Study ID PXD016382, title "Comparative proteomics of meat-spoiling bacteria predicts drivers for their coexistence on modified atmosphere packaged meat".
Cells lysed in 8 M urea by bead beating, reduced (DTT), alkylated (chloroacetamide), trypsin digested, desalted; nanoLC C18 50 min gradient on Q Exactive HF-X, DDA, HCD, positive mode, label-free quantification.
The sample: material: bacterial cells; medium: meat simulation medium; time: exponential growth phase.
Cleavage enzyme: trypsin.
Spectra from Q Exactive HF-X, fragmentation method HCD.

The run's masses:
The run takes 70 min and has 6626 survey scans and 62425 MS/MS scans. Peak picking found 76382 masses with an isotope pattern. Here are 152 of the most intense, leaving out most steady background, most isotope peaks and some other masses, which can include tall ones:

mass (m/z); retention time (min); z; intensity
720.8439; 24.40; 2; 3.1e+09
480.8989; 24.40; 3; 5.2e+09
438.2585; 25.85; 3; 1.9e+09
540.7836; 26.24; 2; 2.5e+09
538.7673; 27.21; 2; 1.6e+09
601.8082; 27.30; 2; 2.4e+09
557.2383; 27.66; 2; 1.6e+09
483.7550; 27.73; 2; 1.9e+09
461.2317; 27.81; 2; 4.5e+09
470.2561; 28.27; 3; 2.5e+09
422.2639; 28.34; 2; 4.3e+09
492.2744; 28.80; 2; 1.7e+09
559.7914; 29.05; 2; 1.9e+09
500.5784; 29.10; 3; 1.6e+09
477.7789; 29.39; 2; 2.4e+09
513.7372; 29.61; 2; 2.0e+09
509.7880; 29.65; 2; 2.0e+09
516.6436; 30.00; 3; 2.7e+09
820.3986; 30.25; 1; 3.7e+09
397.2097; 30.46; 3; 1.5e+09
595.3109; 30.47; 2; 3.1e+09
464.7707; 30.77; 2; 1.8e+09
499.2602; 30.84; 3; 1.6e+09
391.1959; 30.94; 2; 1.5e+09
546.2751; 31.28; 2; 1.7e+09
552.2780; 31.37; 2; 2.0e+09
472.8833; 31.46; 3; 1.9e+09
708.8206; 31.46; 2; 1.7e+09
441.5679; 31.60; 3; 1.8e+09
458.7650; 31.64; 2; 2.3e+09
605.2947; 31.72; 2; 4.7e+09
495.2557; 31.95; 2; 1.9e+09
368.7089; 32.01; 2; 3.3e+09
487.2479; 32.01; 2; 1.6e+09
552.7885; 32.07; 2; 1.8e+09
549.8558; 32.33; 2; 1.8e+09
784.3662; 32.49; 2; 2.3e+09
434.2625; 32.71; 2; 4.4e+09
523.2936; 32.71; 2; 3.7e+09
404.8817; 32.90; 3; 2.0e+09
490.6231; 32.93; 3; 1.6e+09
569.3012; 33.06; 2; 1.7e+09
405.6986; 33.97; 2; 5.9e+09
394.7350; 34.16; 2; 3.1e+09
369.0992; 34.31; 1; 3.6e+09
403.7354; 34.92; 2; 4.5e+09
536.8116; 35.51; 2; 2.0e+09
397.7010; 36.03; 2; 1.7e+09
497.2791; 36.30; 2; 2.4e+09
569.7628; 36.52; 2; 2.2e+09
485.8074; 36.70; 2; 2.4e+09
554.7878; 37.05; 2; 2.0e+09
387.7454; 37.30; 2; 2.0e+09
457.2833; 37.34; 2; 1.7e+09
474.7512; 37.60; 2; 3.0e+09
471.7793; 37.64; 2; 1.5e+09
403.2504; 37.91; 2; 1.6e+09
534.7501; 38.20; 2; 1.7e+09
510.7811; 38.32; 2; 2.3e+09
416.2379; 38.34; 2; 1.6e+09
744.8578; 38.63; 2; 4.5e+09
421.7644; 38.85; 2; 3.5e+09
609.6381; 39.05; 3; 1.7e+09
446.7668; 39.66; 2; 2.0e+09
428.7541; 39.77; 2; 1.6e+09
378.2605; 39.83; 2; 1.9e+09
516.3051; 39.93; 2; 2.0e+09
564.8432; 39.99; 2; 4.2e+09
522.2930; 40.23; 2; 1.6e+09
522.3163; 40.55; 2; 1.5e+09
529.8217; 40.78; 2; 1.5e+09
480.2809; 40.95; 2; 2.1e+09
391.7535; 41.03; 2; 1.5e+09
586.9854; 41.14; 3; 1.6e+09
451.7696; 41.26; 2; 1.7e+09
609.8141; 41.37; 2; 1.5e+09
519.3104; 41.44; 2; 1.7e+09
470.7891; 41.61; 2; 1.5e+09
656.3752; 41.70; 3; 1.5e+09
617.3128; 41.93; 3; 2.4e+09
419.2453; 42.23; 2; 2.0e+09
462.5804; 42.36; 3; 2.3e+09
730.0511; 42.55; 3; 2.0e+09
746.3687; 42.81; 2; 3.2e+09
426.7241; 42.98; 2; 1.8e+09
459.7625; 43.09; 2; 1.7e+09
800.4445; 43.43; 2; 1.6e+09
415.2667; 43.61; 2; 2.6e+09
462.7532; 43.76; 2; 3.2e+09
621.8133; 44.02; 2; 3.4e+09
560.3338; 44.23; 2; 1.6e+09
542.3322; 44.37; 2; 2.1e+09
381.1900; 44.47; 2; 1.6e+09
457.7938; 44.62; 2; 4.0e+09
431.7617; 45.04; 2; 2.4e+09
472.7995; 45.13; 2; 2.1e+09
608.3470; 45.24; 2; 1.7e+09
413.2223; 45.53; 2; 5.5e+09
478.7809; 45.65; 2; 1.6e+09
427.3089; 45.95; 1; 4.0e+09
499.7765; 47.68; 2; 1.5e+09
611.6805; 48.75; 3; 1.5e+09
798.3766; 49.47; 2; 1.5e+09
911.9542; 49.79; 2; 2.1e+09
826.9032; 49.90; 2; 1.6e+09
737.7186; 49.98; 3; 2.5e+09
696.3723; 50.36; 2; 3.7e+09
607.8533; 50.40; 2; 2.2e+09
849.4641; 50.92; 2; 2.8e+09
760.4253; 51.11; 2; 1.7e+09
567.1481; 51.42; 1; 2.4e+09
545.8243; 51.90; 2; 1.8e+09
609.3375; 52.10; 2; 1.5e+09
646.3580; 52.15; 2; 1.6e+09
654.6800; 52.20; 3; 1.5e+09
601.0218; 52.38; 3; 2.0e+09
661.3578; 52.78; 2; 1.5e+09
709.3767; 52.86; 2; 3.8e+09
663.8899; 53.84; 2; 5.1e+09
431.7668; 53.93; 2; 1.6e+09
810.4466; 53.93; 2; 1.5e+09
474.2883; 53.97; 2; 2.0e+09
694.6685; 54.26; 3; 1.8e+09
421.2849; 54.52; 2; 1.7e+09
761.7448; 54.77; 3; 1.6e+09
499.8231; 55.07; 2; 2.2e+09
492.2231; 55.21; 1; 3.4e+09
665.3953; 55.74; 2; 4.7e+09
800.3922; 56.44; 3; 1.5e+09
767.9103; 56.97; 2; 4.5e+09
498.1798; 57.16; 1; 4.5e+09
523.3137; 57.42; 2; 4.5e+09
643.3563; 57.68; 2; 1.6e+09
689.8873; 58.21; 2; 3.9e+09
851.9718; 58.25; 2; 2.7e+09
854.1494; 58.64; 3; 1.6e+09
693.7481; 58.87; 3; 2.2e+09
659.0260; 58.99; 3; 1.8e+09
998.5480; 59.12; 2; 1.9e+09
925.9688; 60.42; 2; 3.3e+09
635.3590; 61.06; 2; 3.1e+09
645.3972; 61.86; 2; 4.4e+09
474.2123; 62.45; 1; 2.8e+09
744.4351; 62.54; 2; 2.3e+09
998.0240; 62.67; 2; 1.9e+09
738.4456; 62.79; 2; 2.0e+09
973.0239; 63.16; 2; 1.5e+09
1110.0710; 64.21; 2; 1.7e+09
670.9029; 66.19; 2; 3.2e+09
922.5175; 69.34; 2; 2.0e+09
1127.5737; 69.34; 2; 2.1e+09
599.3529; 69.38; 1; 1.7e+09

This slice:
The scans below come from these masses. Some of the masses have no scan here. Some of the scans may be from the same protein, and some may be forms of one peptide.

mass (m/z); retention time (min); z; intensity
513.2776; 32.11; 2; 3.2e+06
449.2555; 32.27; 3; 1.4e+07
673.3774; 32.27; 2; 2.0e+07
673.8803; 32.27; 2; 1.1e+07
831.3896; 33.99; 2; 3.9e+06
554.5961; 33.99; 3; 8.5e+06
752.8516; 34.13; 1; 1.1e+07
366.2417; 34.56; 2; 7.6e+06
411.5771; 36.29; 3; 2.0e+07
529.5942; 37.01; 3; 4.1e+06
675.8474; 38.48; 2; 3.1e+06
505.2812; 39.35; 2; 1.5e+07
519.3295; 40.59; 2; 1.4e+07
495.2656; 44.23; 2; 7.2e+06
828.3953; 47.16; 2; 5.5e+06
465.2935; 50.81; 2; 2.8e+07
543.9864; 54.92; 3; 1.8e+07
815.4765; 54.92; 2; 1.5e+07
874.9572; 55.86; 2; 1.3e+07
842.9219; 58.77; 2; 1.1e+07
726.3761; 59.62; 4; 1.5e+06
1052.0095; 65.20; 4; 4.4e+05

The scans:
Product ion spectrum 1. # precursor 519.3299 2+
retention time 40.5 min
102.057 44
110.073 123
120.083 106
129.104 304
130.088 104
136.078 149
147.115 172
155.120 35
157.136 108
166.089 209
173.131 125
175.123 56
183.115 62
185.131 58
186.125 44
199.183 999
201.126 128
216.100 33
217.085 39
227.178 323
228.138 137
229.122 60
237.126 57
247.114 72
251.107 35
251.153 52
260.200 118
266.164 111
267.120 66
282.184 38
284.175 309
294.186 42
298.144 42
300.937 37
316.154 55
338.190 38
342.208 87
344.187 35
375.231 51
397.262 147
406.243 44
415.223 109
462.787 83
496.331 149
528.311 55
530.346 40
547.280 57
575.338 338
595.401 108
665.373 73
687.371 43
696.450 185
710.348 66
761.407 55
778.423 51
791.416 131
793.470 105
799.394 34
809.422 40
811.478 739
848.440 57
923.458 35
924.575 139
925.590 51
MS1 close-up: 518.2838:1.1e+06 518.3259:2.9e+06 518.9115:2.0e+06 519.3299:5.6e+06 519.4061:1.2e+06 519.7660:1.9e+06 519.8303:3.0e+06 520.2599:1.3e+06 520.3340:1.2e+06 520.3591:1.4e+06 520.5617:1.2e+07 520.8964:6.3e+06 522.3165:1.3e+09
Identified fragments: 110.07 is Imm-H, 129.10 is y1-H2O+, 130.09 is y1-NH3+, 147.12 is y1+, 173.13 is int(TV-CO), 183.12 is int(TV-H2O), 199.18 is a2+, 201.13 is int(TV), 217.09 is int(DT), 227.18 is b2+, 229.12 is int(LD), 251.15 is int(IH), 266.16 is y2-H2O+, 284.18 is y2+, 298.14 is int(DTV-H2O), 316.15 is int(DTV), 342.21 is b3+, 397.26 is y3+, 406.24 is y7++, 415.22 is int(DTVV), 462.79 is y8++, 496.33 is y4+, 595.40 is y5+, 696.45 is y6+, 793.47 is y7-H2O+, 811.48 is y7+
Proposed sequence: LLDTVVIHK
Estimated confidence: 99%
Other contenders: none in contention
Source protein: DNA ligase (ligA, A0AAW9K8S4)

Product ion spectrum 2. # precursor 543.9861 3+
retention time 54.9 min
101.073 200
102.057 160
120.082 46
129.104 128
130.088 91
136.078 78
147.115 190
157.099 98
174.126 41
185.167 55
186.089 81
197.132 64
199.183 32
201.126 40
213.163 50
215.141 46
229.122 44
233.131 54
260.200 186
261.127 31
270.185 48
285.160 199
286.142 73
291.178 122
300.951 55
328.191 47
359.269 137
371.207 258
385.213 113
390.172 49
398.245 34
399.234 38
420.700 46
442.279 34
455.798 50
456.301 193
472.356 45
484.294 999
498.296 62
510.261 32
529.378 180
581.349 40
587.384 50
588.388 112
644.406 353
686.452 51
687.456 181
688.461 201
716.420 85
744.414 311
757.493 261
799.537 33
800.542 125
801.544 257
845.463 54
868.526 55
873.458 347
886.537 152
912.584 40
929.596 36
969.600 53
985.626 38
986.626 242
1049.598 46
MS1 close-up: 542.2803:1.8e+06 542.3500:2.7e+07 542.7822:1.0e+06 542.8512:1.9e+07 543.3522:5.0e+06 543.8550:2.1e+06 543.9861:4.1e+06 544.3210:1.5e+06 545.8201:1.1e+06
Identified fragments: 102.06 is Imm-E, 120.08 is b2-NH3++, 129.10 is y1-H2O+, 130.09 is y1-NH3+, 136.08 is Imm-Y, 147.12 is y1+, 185.17 is int(IV-CO), 201.13 is int(DL-CO), 213.16 is int(IV), 229.12 is int(DL), 233.13 is int(PY-CO), 260.20 is y2+, 261.13 is int(PY), 270.19 is int(GIV), 286.14 is int(IDG), 291.18 is b5++, 328.19 is int(VDL), 359.27 is y3+, 371.21 is b3+, 385.21 is int(DGIV), 390.17 is int(PYE), 456.30 is a4+, 472.36 is y4+, 484.29 is b4+, 529.38 is y5+, 581.35 is b5+, 644.41 is y6+, 716.42 is a6+, 744.41 is b6+, 757.49 is y7+, 845.46 is a7+, 868.53 is y8-H2O+, 873.46 is b7+, 886.54 is y8+, 1049.60 is y9+
Proposed sequence: RVDLPYEIDGIVIK
Estimated confidence: 99%
Other contenders: none in contention
Source protein: DNA ligase (ligA, A0AAW9K8S4)

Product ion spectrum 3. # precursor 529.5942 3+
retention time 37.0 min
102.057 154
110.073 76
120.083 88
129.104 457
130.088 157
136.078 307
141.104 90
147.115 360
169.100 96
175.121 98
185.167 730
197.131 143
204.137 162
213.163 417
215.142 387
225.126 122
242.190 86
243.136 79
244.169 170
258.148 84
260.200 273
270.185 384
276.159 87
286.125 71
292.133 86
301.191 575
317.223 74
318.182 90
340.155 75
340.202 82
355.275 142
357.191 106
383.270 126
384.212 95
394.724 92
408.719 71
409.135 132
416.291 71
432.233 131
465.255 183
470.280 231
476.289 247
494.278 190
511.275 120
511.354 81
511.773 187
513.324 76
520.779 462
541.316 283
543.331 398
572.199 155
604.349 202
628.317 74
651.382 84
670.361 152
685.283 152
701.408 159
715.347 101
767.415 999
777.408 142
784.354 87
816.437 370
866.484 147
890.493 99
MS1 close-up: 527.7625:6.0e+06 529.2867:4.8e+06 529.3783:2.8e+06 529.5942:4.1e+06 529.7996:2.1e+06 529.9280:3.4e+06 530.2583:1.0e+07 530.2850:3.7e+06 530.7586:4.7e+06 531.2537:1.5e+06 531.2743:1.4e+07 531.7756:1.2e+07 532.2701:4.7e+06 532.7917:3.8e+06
Identified fragments: 102.06 is Imm-E, 120.08 is Imm-F, 129.10 is y1-H2O+, 130.09 is y1-NH3+, 136.08 is Imm-Y, 147.12 is y1+, 204.14 is y2+, 318.18 is y3+, 357.19 is b3+, 465.26 is y4+, 470.28 is b4+, 513.32 is a5+, 541.32 is b5+, 628.32 is y5+, 670.36 is b6+, 715.35 is y6+
Proposed sequence: RAELAESDSYFNGK
Estimated confidence: 99%
Other contenders: none in contention
Source protein: DNA ligase (ligA, A0AAW9K8S4)

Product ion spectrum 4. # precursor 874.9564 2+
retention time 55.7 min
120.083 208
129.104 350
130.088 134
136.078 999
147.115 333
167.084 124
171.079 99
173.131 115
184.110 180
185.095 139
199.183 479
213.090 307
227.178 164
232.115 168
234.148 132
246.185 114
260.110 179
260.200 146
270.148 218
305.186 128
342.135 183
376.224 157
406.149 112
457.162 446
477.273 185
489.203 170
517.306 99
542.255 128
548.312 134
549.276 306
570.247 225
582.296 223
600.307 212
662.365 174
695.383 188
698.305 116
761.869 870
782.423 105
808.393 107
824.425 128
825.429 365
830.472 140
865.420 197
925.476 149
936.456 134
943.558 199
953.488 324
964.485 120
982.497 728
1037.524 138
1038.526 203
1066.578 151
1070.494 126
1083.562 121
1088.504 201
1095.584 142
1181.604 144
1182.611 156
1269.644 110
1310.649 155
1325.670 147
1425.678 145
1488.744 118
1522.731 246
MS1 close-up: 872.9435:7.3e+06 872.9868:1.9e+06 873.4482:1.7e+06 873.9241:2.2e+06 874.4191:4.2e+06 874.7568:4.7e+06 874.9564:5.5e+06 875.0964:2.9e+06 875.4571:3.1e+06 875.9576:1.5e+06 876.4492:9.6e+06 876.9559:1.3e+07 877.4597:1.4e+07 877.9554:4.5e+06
Identified fragments: 129.10 is y1-H2O+, 130.09 is y1-NH3+, 136.08 is Imm-Y, 147.12 is y1+, 185.10 is int(PD-CO), 199.18 is a2+, 213.09 is int(PD), 227.18 is b2+, 260.20 is y2+, 342.14 is int(PDE), 457.16 is int(PDED), 549.28 is y4+, 570.25 is int(PDEDI), 582.30 is y9-H2O++, 662.37 is y5+, 698.31 is int(PDEDIQ), 761.87 is y12++, 825.43 is y6+, 936.46 is y7-NH3+, 953.49 is y7+, 1066.58 is y8+, 1181.60 is y9+, 1182.61 is b10-H2O+, 1310.65 is y10+, 1425.68 is y11+, 1522.73 is y12+
Proposed sequence: LLPDEDIQYIC[+57.0215]ELK
Estimated confidence: 99%
Other contenders: none in contention
Source protein: DNA ligase (ligA, A0AAW9K8S4)
Probable second peptide in the scan: EDGGKLPEFDYTSSLGTEFATAASK, 3+, precursor 874.43. Ions: 234.15 is y2+, 305.19 is y3+, 376.22 is y4+, 477.27 is y5+, 548.31 is y6+, 600.31 is b6+, 695.38 is y7+, 824.43 is y8+, 925.48 is y9+, 982.50 is y10+, 1088.50 is b10+, 1095.58 is y11+, 1269.64 is y13+

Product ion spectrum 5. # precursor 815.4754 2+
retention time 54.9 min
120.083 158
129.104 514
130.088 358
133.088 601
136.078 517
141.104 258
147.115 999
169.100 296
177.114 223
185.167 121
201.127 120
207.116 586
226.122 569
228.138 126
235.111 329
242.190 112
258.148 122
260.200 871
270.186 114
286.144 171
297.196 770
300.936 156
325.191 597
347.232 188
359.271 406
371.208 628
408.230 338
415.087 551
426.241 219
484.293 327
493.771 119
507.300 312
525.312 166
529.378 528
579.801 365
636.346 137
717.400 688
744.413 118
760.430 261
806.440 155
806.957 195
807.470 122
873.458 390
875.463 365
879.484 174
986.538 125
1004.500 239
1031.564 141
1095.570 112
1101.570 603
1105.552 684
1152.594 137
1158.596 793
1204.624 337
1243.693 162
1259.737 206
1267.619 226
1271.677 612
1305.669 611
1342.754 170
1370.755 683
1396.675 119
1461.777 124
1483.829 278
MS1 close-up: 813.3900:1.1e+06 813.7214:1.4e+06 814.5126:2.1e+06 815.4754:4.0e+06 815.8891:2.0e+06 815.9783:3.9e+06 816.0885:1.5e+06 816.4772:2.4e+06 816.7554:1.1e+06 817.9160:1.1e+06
The same neutral mass as scan 2, in a different charge state and at about the same time. The peaks in common include scan 2's b3+, b4+, b6+, b7+, y1+, y2+, y3+ and y5+.
Identified fragments: 129.10 is y1-H2O+, 130.09 is y1-NH3+, 136.08 is Imm-Y, 147.12 is y1+, 242.19 is y2-H2O+, 260.20 is y2+, 270.19 is int(GIV), 286.14 is int(IDG), 359.27 is y3+, 371.21 is b3+, 484.29 is b4+, 493.77 is b8++, 529.38 is y5+, 579.80 is b10++, 636.35 is b11++, 744.41 is b6+, 806.96 is p-NH3++, 873.46 is b7+, 986.54 is b8+, 1101.57 is b9+, 1158.60 is b10+, 1259.74 is y11+, 1271.68 is b11+, 1342.75 is a12+, 1370.76 is b12+, 1483.83 is b13+
Proposed sequence: RVDLPYEIDGIVIK
Estimated confidence: 99%
Other contenders: none in contention
Source protein: DNA ligase (ligA, A0AAW9K8S4)

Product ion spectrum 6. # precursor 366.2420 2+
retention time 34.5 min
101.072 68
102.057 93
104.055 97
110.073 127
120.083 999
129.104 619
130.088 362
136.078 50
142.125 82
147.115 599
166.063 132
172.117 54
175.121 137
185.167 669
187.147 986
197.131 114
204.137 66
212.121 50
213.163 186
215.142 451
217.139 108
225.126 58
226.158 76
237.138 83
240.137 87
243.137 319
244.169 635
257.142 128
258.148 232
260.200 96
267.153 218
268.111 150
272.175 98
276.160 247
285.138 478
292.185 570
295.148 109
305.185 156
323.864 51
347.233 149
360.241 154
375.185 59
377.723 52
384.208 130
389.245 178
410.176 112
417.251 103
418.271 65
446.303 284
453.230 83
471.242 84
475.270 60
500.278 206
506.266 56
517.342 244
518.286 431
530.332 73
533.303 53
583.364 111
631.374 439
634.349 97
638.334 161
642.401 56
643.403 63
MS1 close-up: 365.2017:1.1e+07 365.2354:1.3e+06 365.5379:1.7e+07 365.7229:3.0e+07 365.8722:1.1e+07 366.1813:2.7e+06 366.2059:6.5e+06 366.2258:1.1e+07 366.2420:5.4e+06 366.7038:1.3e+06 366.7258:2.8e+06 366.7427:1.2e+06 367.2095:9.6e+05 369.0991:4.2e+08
Identified fragments: 129.10 is y1-H2O+, 130.09 is y1-NH3+, 147.12 is y1+, 187.15 is a2+, 197.13 is b2-H2O+, 204.14 is y2+, 215.14 is b2+, 305.19 is y3+, 418.27 is y4+, 517.34 is y5+
Proposed sequence: TIVLTGK
Estimated confidence: 98%
Other contenders: none in contention
Source protein: DNA ligase (ligA, A0AAW9K8S4)

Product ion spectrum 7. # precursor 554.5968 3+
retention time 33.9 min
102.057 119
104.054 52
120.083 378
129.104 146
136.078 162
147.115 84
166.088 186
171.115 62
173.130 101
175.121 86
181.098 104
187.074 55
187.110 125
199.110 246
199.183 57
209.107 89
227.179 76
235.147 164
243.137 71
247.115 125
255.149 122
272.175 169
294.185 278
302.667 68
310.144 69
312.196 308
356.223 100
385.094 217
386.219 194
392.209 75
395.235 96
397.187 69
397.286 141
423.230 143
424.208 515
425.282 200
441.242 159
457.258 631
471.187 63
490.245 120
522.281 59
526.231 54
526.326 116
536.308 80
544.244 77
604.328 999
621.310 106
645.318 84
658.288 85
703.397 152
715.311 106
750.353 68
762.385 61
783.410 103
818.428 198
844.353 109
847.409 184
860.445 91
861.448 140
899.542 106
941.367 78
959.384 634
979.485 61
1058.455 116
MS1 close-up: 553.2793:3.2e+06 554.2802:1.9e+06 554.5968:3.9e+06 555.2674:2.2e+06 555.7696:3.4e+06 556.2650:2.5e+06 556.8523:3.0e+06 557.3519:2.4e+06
Identified fragments: 102.06 is a1+, 120.08 is Imm-F, 175.12 is y1+, 187.07 is int(GE), 255.15 is y2-NH3+, 272.18 is y2+, 302.67 is y5++, 386.22 is y3+, 397.19 is b3-H2O+, 457.26 is y4+, 471.19 is b8-H2O++, 526.23 is b4-H2O+, 544.24 is b4+, 604.33 is y5+, 658.29 is b5+, 703.40 is y6+, 715.31 is b6+, 818.43 is y7+, 844.35 is b7+, 941.37 is b8-H2O+, 959.38 is b8+, 1058.46 is b9+
Proposed sequence: EREENGEDVFANPR
Estimated confidence: 99%
Other contenders: none in contention
Source protein: DNA ligase (ligA, A0AAW9K8S4)

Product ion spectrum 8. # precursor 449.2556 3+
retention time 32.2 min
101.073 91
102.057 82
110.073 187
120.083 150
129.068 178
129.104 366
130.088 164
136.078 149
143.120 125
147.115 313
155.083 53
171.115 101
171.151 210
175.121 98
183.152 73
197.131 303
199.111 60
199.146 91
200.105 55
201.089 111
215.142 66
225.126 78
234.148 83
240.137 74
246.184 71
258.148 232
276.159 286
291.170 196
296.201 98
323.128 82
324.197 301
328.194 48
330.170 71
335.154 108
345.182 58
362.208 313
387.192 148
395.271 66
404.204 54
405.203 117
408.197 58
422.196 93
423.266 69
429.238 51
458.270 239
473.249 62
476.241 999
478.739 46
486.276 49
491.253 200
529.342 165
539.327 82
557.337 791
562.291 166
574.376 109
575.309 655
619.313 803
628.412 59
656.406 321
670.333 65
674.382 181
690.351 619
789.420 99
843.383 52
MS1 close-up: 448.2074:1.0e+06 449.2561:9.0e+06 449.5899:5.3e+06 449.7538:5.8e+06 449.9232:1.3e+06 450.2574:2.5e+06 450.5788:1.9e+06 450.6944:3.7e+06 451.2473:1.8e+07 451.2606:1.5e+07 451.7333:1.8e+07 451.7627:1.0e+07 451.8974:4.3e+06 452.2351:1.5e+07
Identified fragments: 102.06 is Imm-E, 129.10 is y1-H2O+, 130.09 is y1-NH3+, 147.12 is y1+, 200.11 is int(AGA), 234.15 is y2+, 291.17 is y3+, 330.17 is int(TDL), 345.18 is b3+, 362.21 is y4+, 429.24 is int(TDLV), 458.27 is b4+, 491.25 is y5+, 529.34 is a5+, 539.33 is b5-H2O+, 557.34 is b5+, 562.29 is y6+, 619.31 is y7+, 628.41 is a6+, 656.41 is b6+, 690.35 is y8+, 789.42 is y9+
Proposed sequence: KTDLVVAGAEAGSK
Estimated confidence: 99%
Other contenders: none in contention
Source protein: DNA ligase (ligA, A0AAW9K8S4)

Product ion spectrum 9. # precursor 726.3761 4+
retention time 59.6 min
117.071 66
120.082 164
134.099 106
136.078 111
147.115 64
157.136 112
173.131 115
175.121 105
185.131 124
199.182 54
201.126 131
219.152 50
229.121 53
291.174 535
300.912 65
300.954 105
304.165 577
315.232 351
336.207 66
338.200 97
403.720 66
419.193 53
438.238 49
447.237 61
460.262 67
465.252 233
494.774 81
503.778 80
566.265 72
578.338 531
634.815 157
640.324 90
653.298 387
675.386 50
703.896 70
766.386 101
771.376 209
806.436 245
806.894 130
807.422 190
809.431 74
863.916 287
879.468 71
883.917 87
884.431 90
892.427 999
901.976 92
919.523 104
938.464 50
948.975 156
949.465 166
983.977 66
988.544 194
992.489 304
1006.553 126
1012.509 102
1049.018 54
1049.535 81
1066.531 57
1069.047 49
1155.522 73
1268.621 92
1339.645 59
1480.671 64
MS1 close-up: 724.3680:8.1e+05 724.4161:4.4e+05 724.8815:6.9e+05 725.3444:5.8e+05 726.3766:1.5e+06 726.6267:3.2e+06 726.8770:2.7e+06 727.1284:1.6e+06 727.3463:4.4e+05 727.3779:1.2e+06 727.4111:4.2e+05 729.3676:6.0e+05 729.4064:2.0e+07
Identified fragments: 120.08 is Imm-F, 175.12 is y1+, 304.17 is y2+, 336.21 is b3+, 338.20 is b6++, 419.19 is y3+, 447.24 is b4-H2O+, 465.25 is b4+, 566.27 is y4+, 578.34 is b5+, 675.39 is b6+, 884.43 is y15++
Proposed sequence: VVHEIPM[+15.9949]LSLGNAFNKNDLLDFDQ[+0.9840]R
Estimated confidence: 90%
Other contenders: none in contention
Source protein: a variant or close relative of DNA ligase (ligA, A0AAW9K8S4)

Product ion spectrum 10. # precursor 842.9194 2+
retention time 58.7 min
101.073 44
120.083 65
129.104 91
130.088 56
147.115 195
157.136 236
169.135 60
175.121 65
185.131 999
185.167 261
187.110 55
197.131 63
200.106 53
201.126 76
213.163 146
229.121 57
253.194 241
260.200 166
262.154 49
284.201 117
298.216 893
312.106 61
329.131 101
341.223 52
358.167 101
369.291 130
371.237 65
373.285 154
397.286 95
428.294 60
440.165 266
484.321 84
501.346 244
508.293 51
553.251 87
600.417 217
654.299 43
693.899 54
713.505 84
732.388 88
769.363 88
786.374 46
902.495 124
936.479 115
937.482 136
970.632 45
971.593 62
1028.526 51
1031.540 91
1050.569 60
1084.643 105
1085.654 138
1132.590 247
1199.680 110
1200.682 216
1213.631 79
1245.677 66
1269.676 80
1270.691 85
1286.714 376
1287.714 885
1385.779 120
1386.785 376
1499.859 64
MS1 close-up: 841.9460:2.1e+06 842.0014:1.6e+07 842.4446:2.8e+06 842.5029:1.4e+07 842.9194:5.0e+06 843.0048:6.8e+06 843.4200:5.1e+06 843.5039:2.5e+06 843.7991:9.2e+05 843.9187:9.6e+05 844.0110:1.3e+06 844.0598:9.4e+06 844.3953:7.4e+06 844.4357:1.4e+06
Identified fragments: 101.07 is Imm-Q, 120.08 is Imm-F, 175.12 is y1+, 262.15 is y2+, 312.11 is b3+, 440.17 is b4+, 508.29 is y4+, 553.25 is b5+, 654.30 is b6+, 732.39 is y6+, 902.50 is y8+, 1031.54 is y9+, 1132.59 is y10+, 1245.68 is y11+
Proposed sequence: C[+39.9949]PAQITEGLSHFVSR
Estimated confidence: 40%
Other contenders: none in contention
Source protein: DNA ligase (ligA, A0AAW9K8S4), if the peptide is right

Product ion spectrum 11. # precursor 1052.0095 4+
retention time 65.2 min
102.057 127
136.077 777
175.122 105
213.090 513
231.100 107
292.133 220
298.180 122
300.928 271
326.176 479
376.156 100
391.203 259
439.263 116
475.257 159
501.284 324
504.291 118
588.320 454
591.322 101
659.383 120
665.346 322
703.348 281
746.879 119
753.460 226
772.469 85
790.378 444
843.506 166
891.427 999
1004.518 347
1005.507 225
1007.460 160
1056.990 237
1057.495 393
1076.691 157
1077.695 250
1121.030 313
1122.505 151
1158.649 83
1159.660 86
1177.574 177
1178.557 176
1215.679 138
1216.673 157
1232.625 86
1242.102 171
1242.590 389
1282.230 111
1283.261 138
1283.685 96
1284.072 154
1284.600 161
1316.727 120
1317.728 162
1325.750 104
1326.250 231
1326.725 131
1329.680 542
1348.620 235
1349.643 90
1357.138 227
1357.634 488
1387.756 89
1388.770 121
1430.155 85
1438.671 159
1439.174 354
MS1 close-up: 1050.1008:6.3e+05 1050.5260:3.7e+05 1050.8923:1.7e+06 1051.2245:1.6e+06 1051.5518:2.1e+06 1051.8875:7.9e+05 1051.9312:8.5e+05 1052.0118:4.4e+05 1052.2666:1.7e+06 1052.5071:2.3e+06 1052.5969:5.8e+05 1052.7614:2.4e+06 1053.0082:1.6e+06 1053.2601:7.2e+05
Identified fragments: 102.06 is Imm-E, 136.08 is Imm-Y, 175.12 is y1+, 213.09 is int(PD), 231.10 is int(ET), 298.18 is int(PSI), 326.18 is int(PDL), 376.16 is int(YPD), 439.26 is int(PDLI), 501.28 is y4+, 588.32 is y5+, 665.35 is y12++, 703.35 is y6+, 746.88 is y13++, 790.38 is y7+, 891.43 is y8+, 1004.52 is y9+, 1007.46 is b17++, 1056.99 is b18++, 1057.50 is b18++ iso1, 1121.03 is b19++, 1177.57 is b20++, 1232.63 is y11+, 1329.68 is y12+, 1348.62 is b23-NH3++, 1357.14 is b23++, 1357.63 is b23++ iso1, 1430.16 is b24-NH3++, 1438.67 is b24++, 1439.17 is b24++ iso1
Proposed sequence: DNPSISDHDYDVLYHELVQLETEYPDLITSDSPTQR
Estimated confidence: 90%
Other contenders: none in contention
Source protein: DNA ligase (ligA, A0AAW9K8S4)
Probable second peptide in the scan: GAYVISPQAGEKPAGILIATGSEVALAIEAQK, 3+, precursor 1051.59. Ions: 292.13 is b3+, 391.20 is b4+, 475.26 is y4+, 504.29 is b5+, 591.32 is b6+, 659.38 is y6+, 772.47 is y7+, 843.51 is y8+, 1158.65 is y11+, 1215.68 is y12+, 1316.73 is y13+, 1387.76 is y14+

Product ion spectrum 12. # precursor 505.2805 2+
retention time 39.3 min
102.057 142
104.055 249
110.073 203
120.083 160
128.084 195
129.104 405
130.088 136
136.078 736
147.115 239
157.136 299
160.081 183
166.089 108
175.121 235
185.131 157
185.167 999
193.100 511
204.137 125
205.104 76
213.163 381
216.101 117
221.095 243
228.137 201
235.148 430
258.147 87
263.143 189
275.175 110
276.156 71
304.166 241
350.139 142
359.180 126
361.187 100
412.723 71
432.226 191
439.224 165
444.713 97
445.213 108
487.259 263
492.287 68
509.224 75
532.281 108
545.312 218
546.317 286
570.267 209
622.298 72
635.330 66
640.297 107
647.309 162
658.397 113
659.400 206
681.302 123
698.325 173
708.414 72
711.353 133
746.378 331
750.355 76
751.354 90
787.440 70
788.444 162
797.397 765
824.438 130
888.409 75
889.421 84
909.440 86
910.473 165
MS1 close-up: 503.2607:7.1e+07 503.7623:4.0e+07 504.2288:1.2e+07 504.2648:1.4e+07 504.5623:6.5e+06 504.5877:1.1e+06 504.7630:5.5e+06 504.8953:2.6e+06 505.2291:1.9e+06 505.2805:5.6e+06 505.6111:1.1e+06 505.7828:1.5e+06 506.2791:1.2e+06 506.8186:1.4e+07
Identified fragments: 102.06 is Imm-E, 104.06 is Imm-M, 129.10 is y1-H2O+, 130.09 is y1-NH3+, 136.08 is Imm-Y, 147.12 is y1+, 185.17 is a2+, 213.16 is b2+, 258.15 is y2-H2O+, 276.16 is y2+, 359.18 is int(VQM), 439.22 is y3+, 570.27 is y4+, 681.30 is y5-NH3+, 698.33 is y5+, 797.40 is y6+
Proposed sequence: VIVQMYEK
Estimated confidence: 99%
Other contenders: none in contention
Source protein: DNA ligase (ligA, A0AAW9K8S4)

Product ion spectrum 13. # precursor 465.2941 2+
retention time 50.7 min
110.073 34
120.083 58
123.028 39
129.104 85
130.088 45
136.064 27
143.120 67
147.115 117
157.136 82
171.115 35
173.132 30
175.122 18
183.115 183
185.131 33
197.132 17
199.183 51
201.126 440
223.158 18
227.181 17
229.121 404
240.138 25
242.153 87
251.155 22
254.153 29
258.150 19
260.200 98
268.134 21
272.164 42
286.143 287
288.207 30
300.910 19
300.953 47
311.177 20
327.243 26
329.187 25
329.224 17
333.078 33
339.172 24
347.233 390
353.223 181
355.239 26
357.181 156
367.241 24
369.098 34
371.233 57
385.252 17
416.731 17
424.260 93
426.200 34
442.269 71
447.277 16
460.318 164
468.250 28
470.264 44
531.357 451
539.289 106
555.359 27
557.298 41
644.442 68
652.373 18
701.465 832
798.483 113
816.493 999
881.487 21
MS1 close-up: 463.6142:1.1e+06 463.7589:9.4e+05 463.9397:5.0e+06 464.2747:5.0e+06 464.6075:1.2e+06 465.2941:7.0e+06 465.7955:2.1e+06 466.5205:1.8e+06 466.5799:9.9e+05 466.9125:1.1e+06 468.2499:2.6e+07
Identified fragments: 129.10 is y1-H2O+, 130.09 is y1-NH3+, 143.12 is int(GL-CO), 147.12 is y1+, 157.14 is int(LA-CO), 171.12 is int(GL), 185.13 is int(LA), 201.13 is a2+, 229.12 is b2+, 242.15 is int(GLA), 254.15 is int(AIS-H2O), 258.15 is a3+, 260.20 is y2+, 268.13 is b3-H2O+, 272.16 is int(AIS), 286.14 is b3+, 329.22 is y3-H2O+, 347.23 is y3+, 355.24 is int(GLAI), 357.18 is int(DGLA), 385.25 is int(LAIS), 442.27 is a5+, 460.32 is y4+, 470.26 is b5+, 531.36 is y5+, 644.44 is y6+, 652.37 is b7-H2O+, 701.47 is y7+, 798.48 is y8-H2O+, 816.49 is y8+
Proposed sequence: IDGLAISLK
Estimated confidence: 95%
Other contenders: none in contention
Source protein: DNA ligase (ligA, A0AAW9K8S4)

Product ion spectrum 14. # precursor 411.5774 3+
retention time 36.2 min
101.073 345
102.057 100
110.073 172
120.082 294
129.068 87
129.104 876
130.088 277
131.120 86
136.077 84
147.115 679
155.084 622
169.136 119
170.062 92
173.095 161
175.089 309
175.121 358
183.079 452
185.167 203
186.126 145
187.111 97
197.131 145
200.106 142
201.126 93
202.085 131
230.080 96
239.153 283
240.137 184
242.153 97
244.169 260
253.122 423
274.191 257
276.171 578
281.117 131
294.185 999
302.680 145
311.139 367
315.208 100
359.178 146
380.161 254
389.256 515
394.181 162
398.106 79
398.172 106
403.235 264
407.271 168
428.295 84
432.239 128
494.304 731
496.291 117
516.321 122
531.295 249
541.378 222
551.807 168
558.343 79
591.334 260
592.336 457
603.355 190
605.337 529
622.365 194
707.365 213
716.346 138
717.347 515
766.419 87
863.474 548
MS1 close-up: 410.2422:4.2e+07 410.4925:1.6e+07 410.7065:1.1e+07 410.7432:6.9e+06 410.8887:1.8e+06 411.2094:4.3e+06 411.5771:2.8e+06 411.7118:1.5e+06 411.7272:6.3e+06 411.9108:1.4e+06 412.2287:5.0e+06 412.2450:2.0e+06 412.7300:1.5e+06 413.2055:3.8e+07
Identified fragments: 101.07 is Imm-Q, 102.06 is Imm-E, 136.08 is Imm-Y, 175.12 is y1+, 242.15 is b2+, 274.19 is y2+, 403.24 is y3+, 432.24 is y7++, 496.29 is y8++, 516.32 is y4+, 551.81 is y9-NH3++, 603.36 is y5+, 766.42 is y6+, 863.47 is y7+
Proposed sequence: LQKPYSIEVR
Estimated confidence: 90%
Other contenders: none in contention
Source protein: DNA ligase (ligA, A0AAW9K8S4)

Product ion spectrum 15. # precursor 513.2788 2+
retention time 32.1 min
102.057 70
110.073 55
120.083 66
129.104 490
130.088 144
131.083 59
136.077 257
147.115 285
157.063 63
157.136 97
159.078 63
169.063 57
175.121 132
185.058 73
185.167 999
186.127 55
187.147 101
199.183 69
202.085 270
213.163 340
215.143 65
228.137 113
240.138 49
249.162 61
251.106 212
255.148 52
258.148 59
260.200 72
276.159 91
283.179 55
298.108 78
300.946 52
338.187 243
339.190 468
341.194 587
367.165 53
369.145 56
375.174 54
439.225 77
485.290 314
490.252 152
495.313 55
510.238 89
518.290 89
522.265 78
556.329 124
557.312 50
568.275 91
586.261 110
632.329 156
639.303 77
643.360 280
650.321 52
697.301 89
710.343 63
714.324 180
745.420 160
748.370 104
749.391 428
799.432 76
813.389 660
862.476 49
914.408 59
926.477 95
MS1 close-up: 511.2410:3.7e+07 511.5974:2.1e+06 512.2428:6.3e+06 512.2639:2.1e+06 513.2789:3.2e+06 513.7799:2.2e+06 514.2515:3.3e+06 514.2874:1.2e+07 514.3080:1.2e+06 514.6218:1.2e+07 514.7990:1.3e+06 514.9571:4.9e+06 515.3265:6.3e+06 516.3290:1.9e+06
Compared with scan 12, this peptide measures about 16.00 Da heavier. Recurring here: scan 12's b2+, y1+, y2+ and y3+. Shifted by that mass: scan 12's y4+ to 586.26, y5+ to 714.32, y6+ to 813.39.
Identified fragments: 102.06 is Imm-E, 129.10 is y1-H2O+, 130.09 is y1-NH3+, 136.08 is Imm-Y, 147.12 is y1+, 185.17 is a2+, 213.16 is b2+, 258.15 is y2-H2O+, 276.16 is y2+, 375.17 is int(VQM[+15.9949]), 439.23 is y3+, 522.27 is y4-CH4SO+, 586.26 is y4+, 650.32 is y5-CH4SO+, 697.30 is y5-NH3+, 714.32 is y5+, 749.39 is y6-CH4SO+, 813.39 is y6+, 862.48 is y7-CH4SO+, 926.48 is y7+
Proposed sequence: VIVQM[+15.9949]YEK
Estimated confidence: 99%
Other contenders: none in contention
Source protein: DNA ligase (ligA, A0AAW9K8S4)

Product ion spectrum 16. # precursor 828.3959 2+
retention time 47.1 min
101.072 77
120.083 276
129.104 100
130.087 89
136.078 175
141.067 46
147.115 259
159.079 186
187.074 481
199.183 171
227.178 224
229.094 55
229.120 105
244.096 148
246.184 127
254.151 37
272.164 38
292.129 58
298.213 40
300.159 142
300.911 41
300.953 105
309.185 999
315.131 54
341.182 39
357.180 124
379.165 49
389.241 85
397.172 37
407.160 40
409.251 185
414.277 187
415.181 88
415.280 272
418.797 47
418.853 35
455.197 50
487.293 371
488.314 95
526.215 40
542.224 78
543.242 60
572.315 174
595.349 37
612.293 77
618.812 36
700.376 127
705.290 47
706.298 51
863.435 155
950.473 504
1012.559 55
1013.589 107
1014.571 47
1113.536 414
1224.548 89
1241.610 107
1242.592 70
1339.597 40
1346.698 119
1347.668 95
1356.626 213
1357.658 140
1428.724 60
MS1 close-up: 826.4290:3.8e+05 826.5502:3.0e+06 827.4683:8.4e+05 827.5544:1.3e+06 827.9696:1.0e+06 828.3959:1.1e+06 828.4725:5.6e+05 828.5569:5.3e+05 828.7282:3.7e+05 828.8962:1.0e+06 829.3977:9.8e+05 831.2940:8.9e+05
Identified fragments: 101.07 is Imm-Q, 129.10 is y1-H2O+, 130.09 is y1-NH3+, 136.08 is Imm-Y, 147.12 is y1+, 159.08 is a2+, 187.07 is b2+, 229.12 is int(LD), 244.10 is int(DQ), 246.18 is y2+, 272.16 is a3+, 300.16 is b3+, 357.18 is int(LDQ), 379.17 is int(QYS), 397.17 is b4-H2O+, 407.16 is int(DQY), 409.25 is y3+, 455.20 is int(YQY), 526.22 is b5-NH3+, 543.24 is b5+, 572.32 is y4+, 612.29 is y9-H2O++, 700.38 is y5+, 863.44 is y6+, 950.47 is y7+, 1113.54 is y8+, 1241.61 is y9+, 1339.60 is y10-NH3+, 1356.63 is y10+
Proposed sequence: GELDQYSYQYYVK
Estimated confidence: 99%
Other contenders: none in contention
Source protein: DNA ligase (ligA, A0AAW9K8S4)

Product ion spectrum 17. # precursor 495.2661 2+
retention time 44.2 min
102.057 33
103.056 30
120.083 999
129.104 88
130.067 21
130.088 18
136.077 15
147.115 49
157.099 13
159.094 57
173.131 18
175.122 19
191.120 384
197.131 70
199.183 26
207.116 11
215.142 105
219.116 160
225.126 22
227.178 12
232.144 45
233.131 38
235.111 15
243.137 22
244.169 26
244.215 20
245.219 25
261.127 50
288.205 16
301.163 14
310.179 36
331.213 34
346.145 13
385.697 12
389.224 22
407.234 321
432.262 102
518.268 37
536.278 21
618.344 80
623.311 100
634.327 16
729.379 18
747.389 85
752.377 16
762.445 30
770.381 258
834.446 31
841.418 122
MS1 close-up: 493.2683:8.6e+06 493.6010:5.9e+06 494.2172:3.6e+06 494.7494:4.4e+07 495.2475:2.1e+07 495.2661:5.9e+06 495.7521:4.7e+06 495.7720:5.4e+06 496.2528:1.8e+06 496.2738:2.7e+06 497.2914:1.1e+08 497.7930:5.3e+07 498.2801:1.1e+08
Identified fragments: 102.06 is a1+, 159.09 is Imm-W, 175.12 is y1+, 215.14 is a2+, 225.13 is b2-H2O+, 232.14 is y2+, 243.14 is b2+, 301.16 is y5-NH3++, 331.21 is y3+, 432.26 is y4+, 618.34 is y5+, 729.38 is y6-H2O+, 747.39 is y6+
Proposed sequence: EIEWTVGR
Estimated confidence: 90%
Other contenders: none in contention
Source protein: DNA ligase (ligA, A0AAW9K8S4)
Probable second peptide in the scan: FAFSEPYK, 2+, precursor 494.75. Ions: 147.12 is y1+, 219.12 is b2+, 310.18 is y2+, 407.23 is y3+, 536.28 is y4+, 623.31 is y5+, 770.38 is y6+, 841.42 is y7+

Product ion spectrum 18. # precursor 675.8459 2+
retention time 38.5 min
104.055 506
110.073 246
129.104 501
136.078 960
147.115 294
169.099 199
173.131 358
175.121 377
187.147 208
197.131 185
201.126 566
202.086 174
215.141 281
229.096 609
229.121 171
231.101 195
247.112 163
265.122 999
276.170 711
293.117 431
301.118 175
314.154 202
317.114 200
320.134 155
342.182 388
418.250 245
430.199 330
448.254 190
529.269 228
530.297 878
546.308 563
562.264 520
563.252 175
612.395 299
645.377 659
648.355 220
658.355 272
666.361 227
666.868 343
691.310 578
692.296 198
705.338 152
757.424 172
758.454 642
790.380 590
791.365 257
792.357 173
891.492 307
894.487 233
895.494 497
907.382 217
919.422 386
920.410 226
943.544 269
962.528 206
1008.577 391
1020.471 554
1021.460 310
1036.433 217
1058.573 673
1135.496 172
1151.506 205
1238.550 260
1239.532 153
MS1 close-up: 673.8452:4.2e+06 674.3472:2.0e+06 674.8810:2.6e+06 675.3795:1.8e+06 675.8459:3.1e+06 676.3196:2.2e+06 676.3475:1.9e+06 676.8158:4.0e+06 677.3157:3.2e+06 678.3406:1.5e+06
Identified fragments: 136.08 is Imm-Y, 175.12 is y1+, 265.12 is a2+, 276.17 is y2+, 293.12 is b2+, 301.12 is int(N[+0.9840]GQ), 418.25 is y4+, 546.31 is y5+, 645.38 is y6+, 943.54 is y9+, 1058.57 is y10+
Proposed sequence: YEN[+0.9840]GQLVQAATR
Estimated confidence: 99%
Other contenders: none in contention
Source protein: DNA ligase (ligA, A0AAW9K8S4)

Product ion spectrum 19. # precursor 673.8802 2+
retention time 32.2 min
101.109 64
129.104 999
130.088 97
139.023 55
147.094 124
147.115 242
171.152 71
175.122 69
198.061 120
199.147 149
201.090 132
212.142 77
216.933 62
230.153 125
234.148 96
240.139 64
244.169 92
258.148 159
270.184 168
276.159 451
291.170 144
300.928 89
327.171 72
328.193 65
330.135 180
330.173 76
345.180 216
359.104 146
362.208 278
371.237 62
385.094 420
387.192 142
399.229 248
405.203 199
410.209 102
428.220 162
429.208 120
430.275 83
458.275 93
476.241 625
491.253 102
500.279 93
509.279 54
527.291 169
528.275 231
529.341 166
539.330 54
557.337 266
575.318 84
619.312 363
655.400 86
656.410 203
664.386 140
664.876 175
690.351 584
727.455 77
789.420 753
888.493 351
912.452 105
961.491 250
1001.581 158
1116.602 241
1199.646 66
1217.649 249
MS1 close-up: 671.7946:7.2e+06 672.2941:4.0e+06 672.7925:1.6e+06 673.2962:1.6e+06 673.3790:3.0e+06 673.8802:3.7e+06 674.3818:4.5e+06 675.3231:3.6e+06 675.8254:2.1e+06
Identified fragments: 101.11 is a1+, 129.10 is y1-H2O+, 130.09 is y1-NH3+, 147.12 is y1+, 212.14 is b2-H2O+, 230.15 is b2+, 234.15 is y2+, 270.18 is int(VVA), 291.17 is y3+, 327.17 is b3-H2O+, 328.19 is int(DLV), 330.17 is int(TDL), 345.18 is b3+, 362.21 is y4+, 491.25 is y5+, 529.34 is a5+, 539.33 is b5-H2O+, 557.34 is b5+, 619.31 is y7+, 656.41 is b6+, 690.35 is y8+, 789.42 is y9+, 888.49 is y10+, 1001.58 is y11+, 1116.60 is y12+, 1199.65 is b13+, 1217.65 is y13+
Proposed sequence: KTDLVVAGAEAGSK picked at isotope +1
Estimated confidence: 99%
Other contenders: none in contention
Source protein: DNA ligase (ligA, A0AAW9K8S4)

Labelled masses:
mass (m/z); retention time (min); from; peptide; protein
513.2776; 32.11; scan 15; VIVQM[+15.9949]YEK; ligA
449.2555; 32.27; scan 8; KTDLVVAGAEAGSK; ligA
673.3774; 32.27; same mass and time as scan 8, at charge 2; KTDLVVAGAEAGSK; ligA
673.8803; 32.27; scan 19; KTDLVVAGAEAGSK picked at isotope +1; ligA
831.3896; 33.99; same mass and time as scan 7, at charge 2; EREENGEDVFANPR; ligA
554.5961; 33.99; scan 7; EREENGEDVFANPR; ligA
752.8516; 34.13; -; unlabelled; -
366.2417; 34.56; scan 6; TIVLTGK; ligA
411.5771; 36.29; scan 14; LQKPYSIEVR; ligA
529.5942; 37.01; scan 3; RAELAESDSYFNGK; ligA
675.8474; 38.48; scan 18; YEN[+0.9840]GQLVQAATR; ligA
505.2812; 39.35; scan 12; VIVQMYEK; ligA
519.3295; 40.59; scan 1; LLDTVVIHK; ligA
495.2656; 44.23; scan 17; EIEWTVGR; ligA
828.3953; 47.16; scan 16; GELDQYSYQYYVK; ligA
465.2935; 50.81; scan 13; IDGLAISLK; ligA
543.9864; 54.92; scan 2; RVDLPYEIDGIVIK; ligA
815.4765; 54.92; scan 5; RVDLPYEIDGIVIK; ligA
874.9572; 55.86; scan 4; LLPDEDIQYIC[+57.0215]ELK; ligA
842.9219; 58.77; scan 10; C[+39.9949]PAQITEGLSHFVSR (only a guess); ligA, if the peptide is right
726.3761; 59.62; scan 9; VVHEIPM[+15.9949]LSLGNAFNKNDLLDFDQ[+0.9840]R; a variant or close relative of ligA
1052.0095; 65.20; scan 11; DNPSISDHDYDVLYHELVQLETEYPDLITSDSPTQR; ligA

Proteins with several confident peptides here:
- Scans 1, 2, 3, 4, 5, 6, 7, 8, 9, 11, 12, 13, 14, 15, 16, 17, 18 and 19: 15 peptides of DNA ligase (ligA, A0AAW9K8S4) or of its close relatives. Scan 10 may belong here too.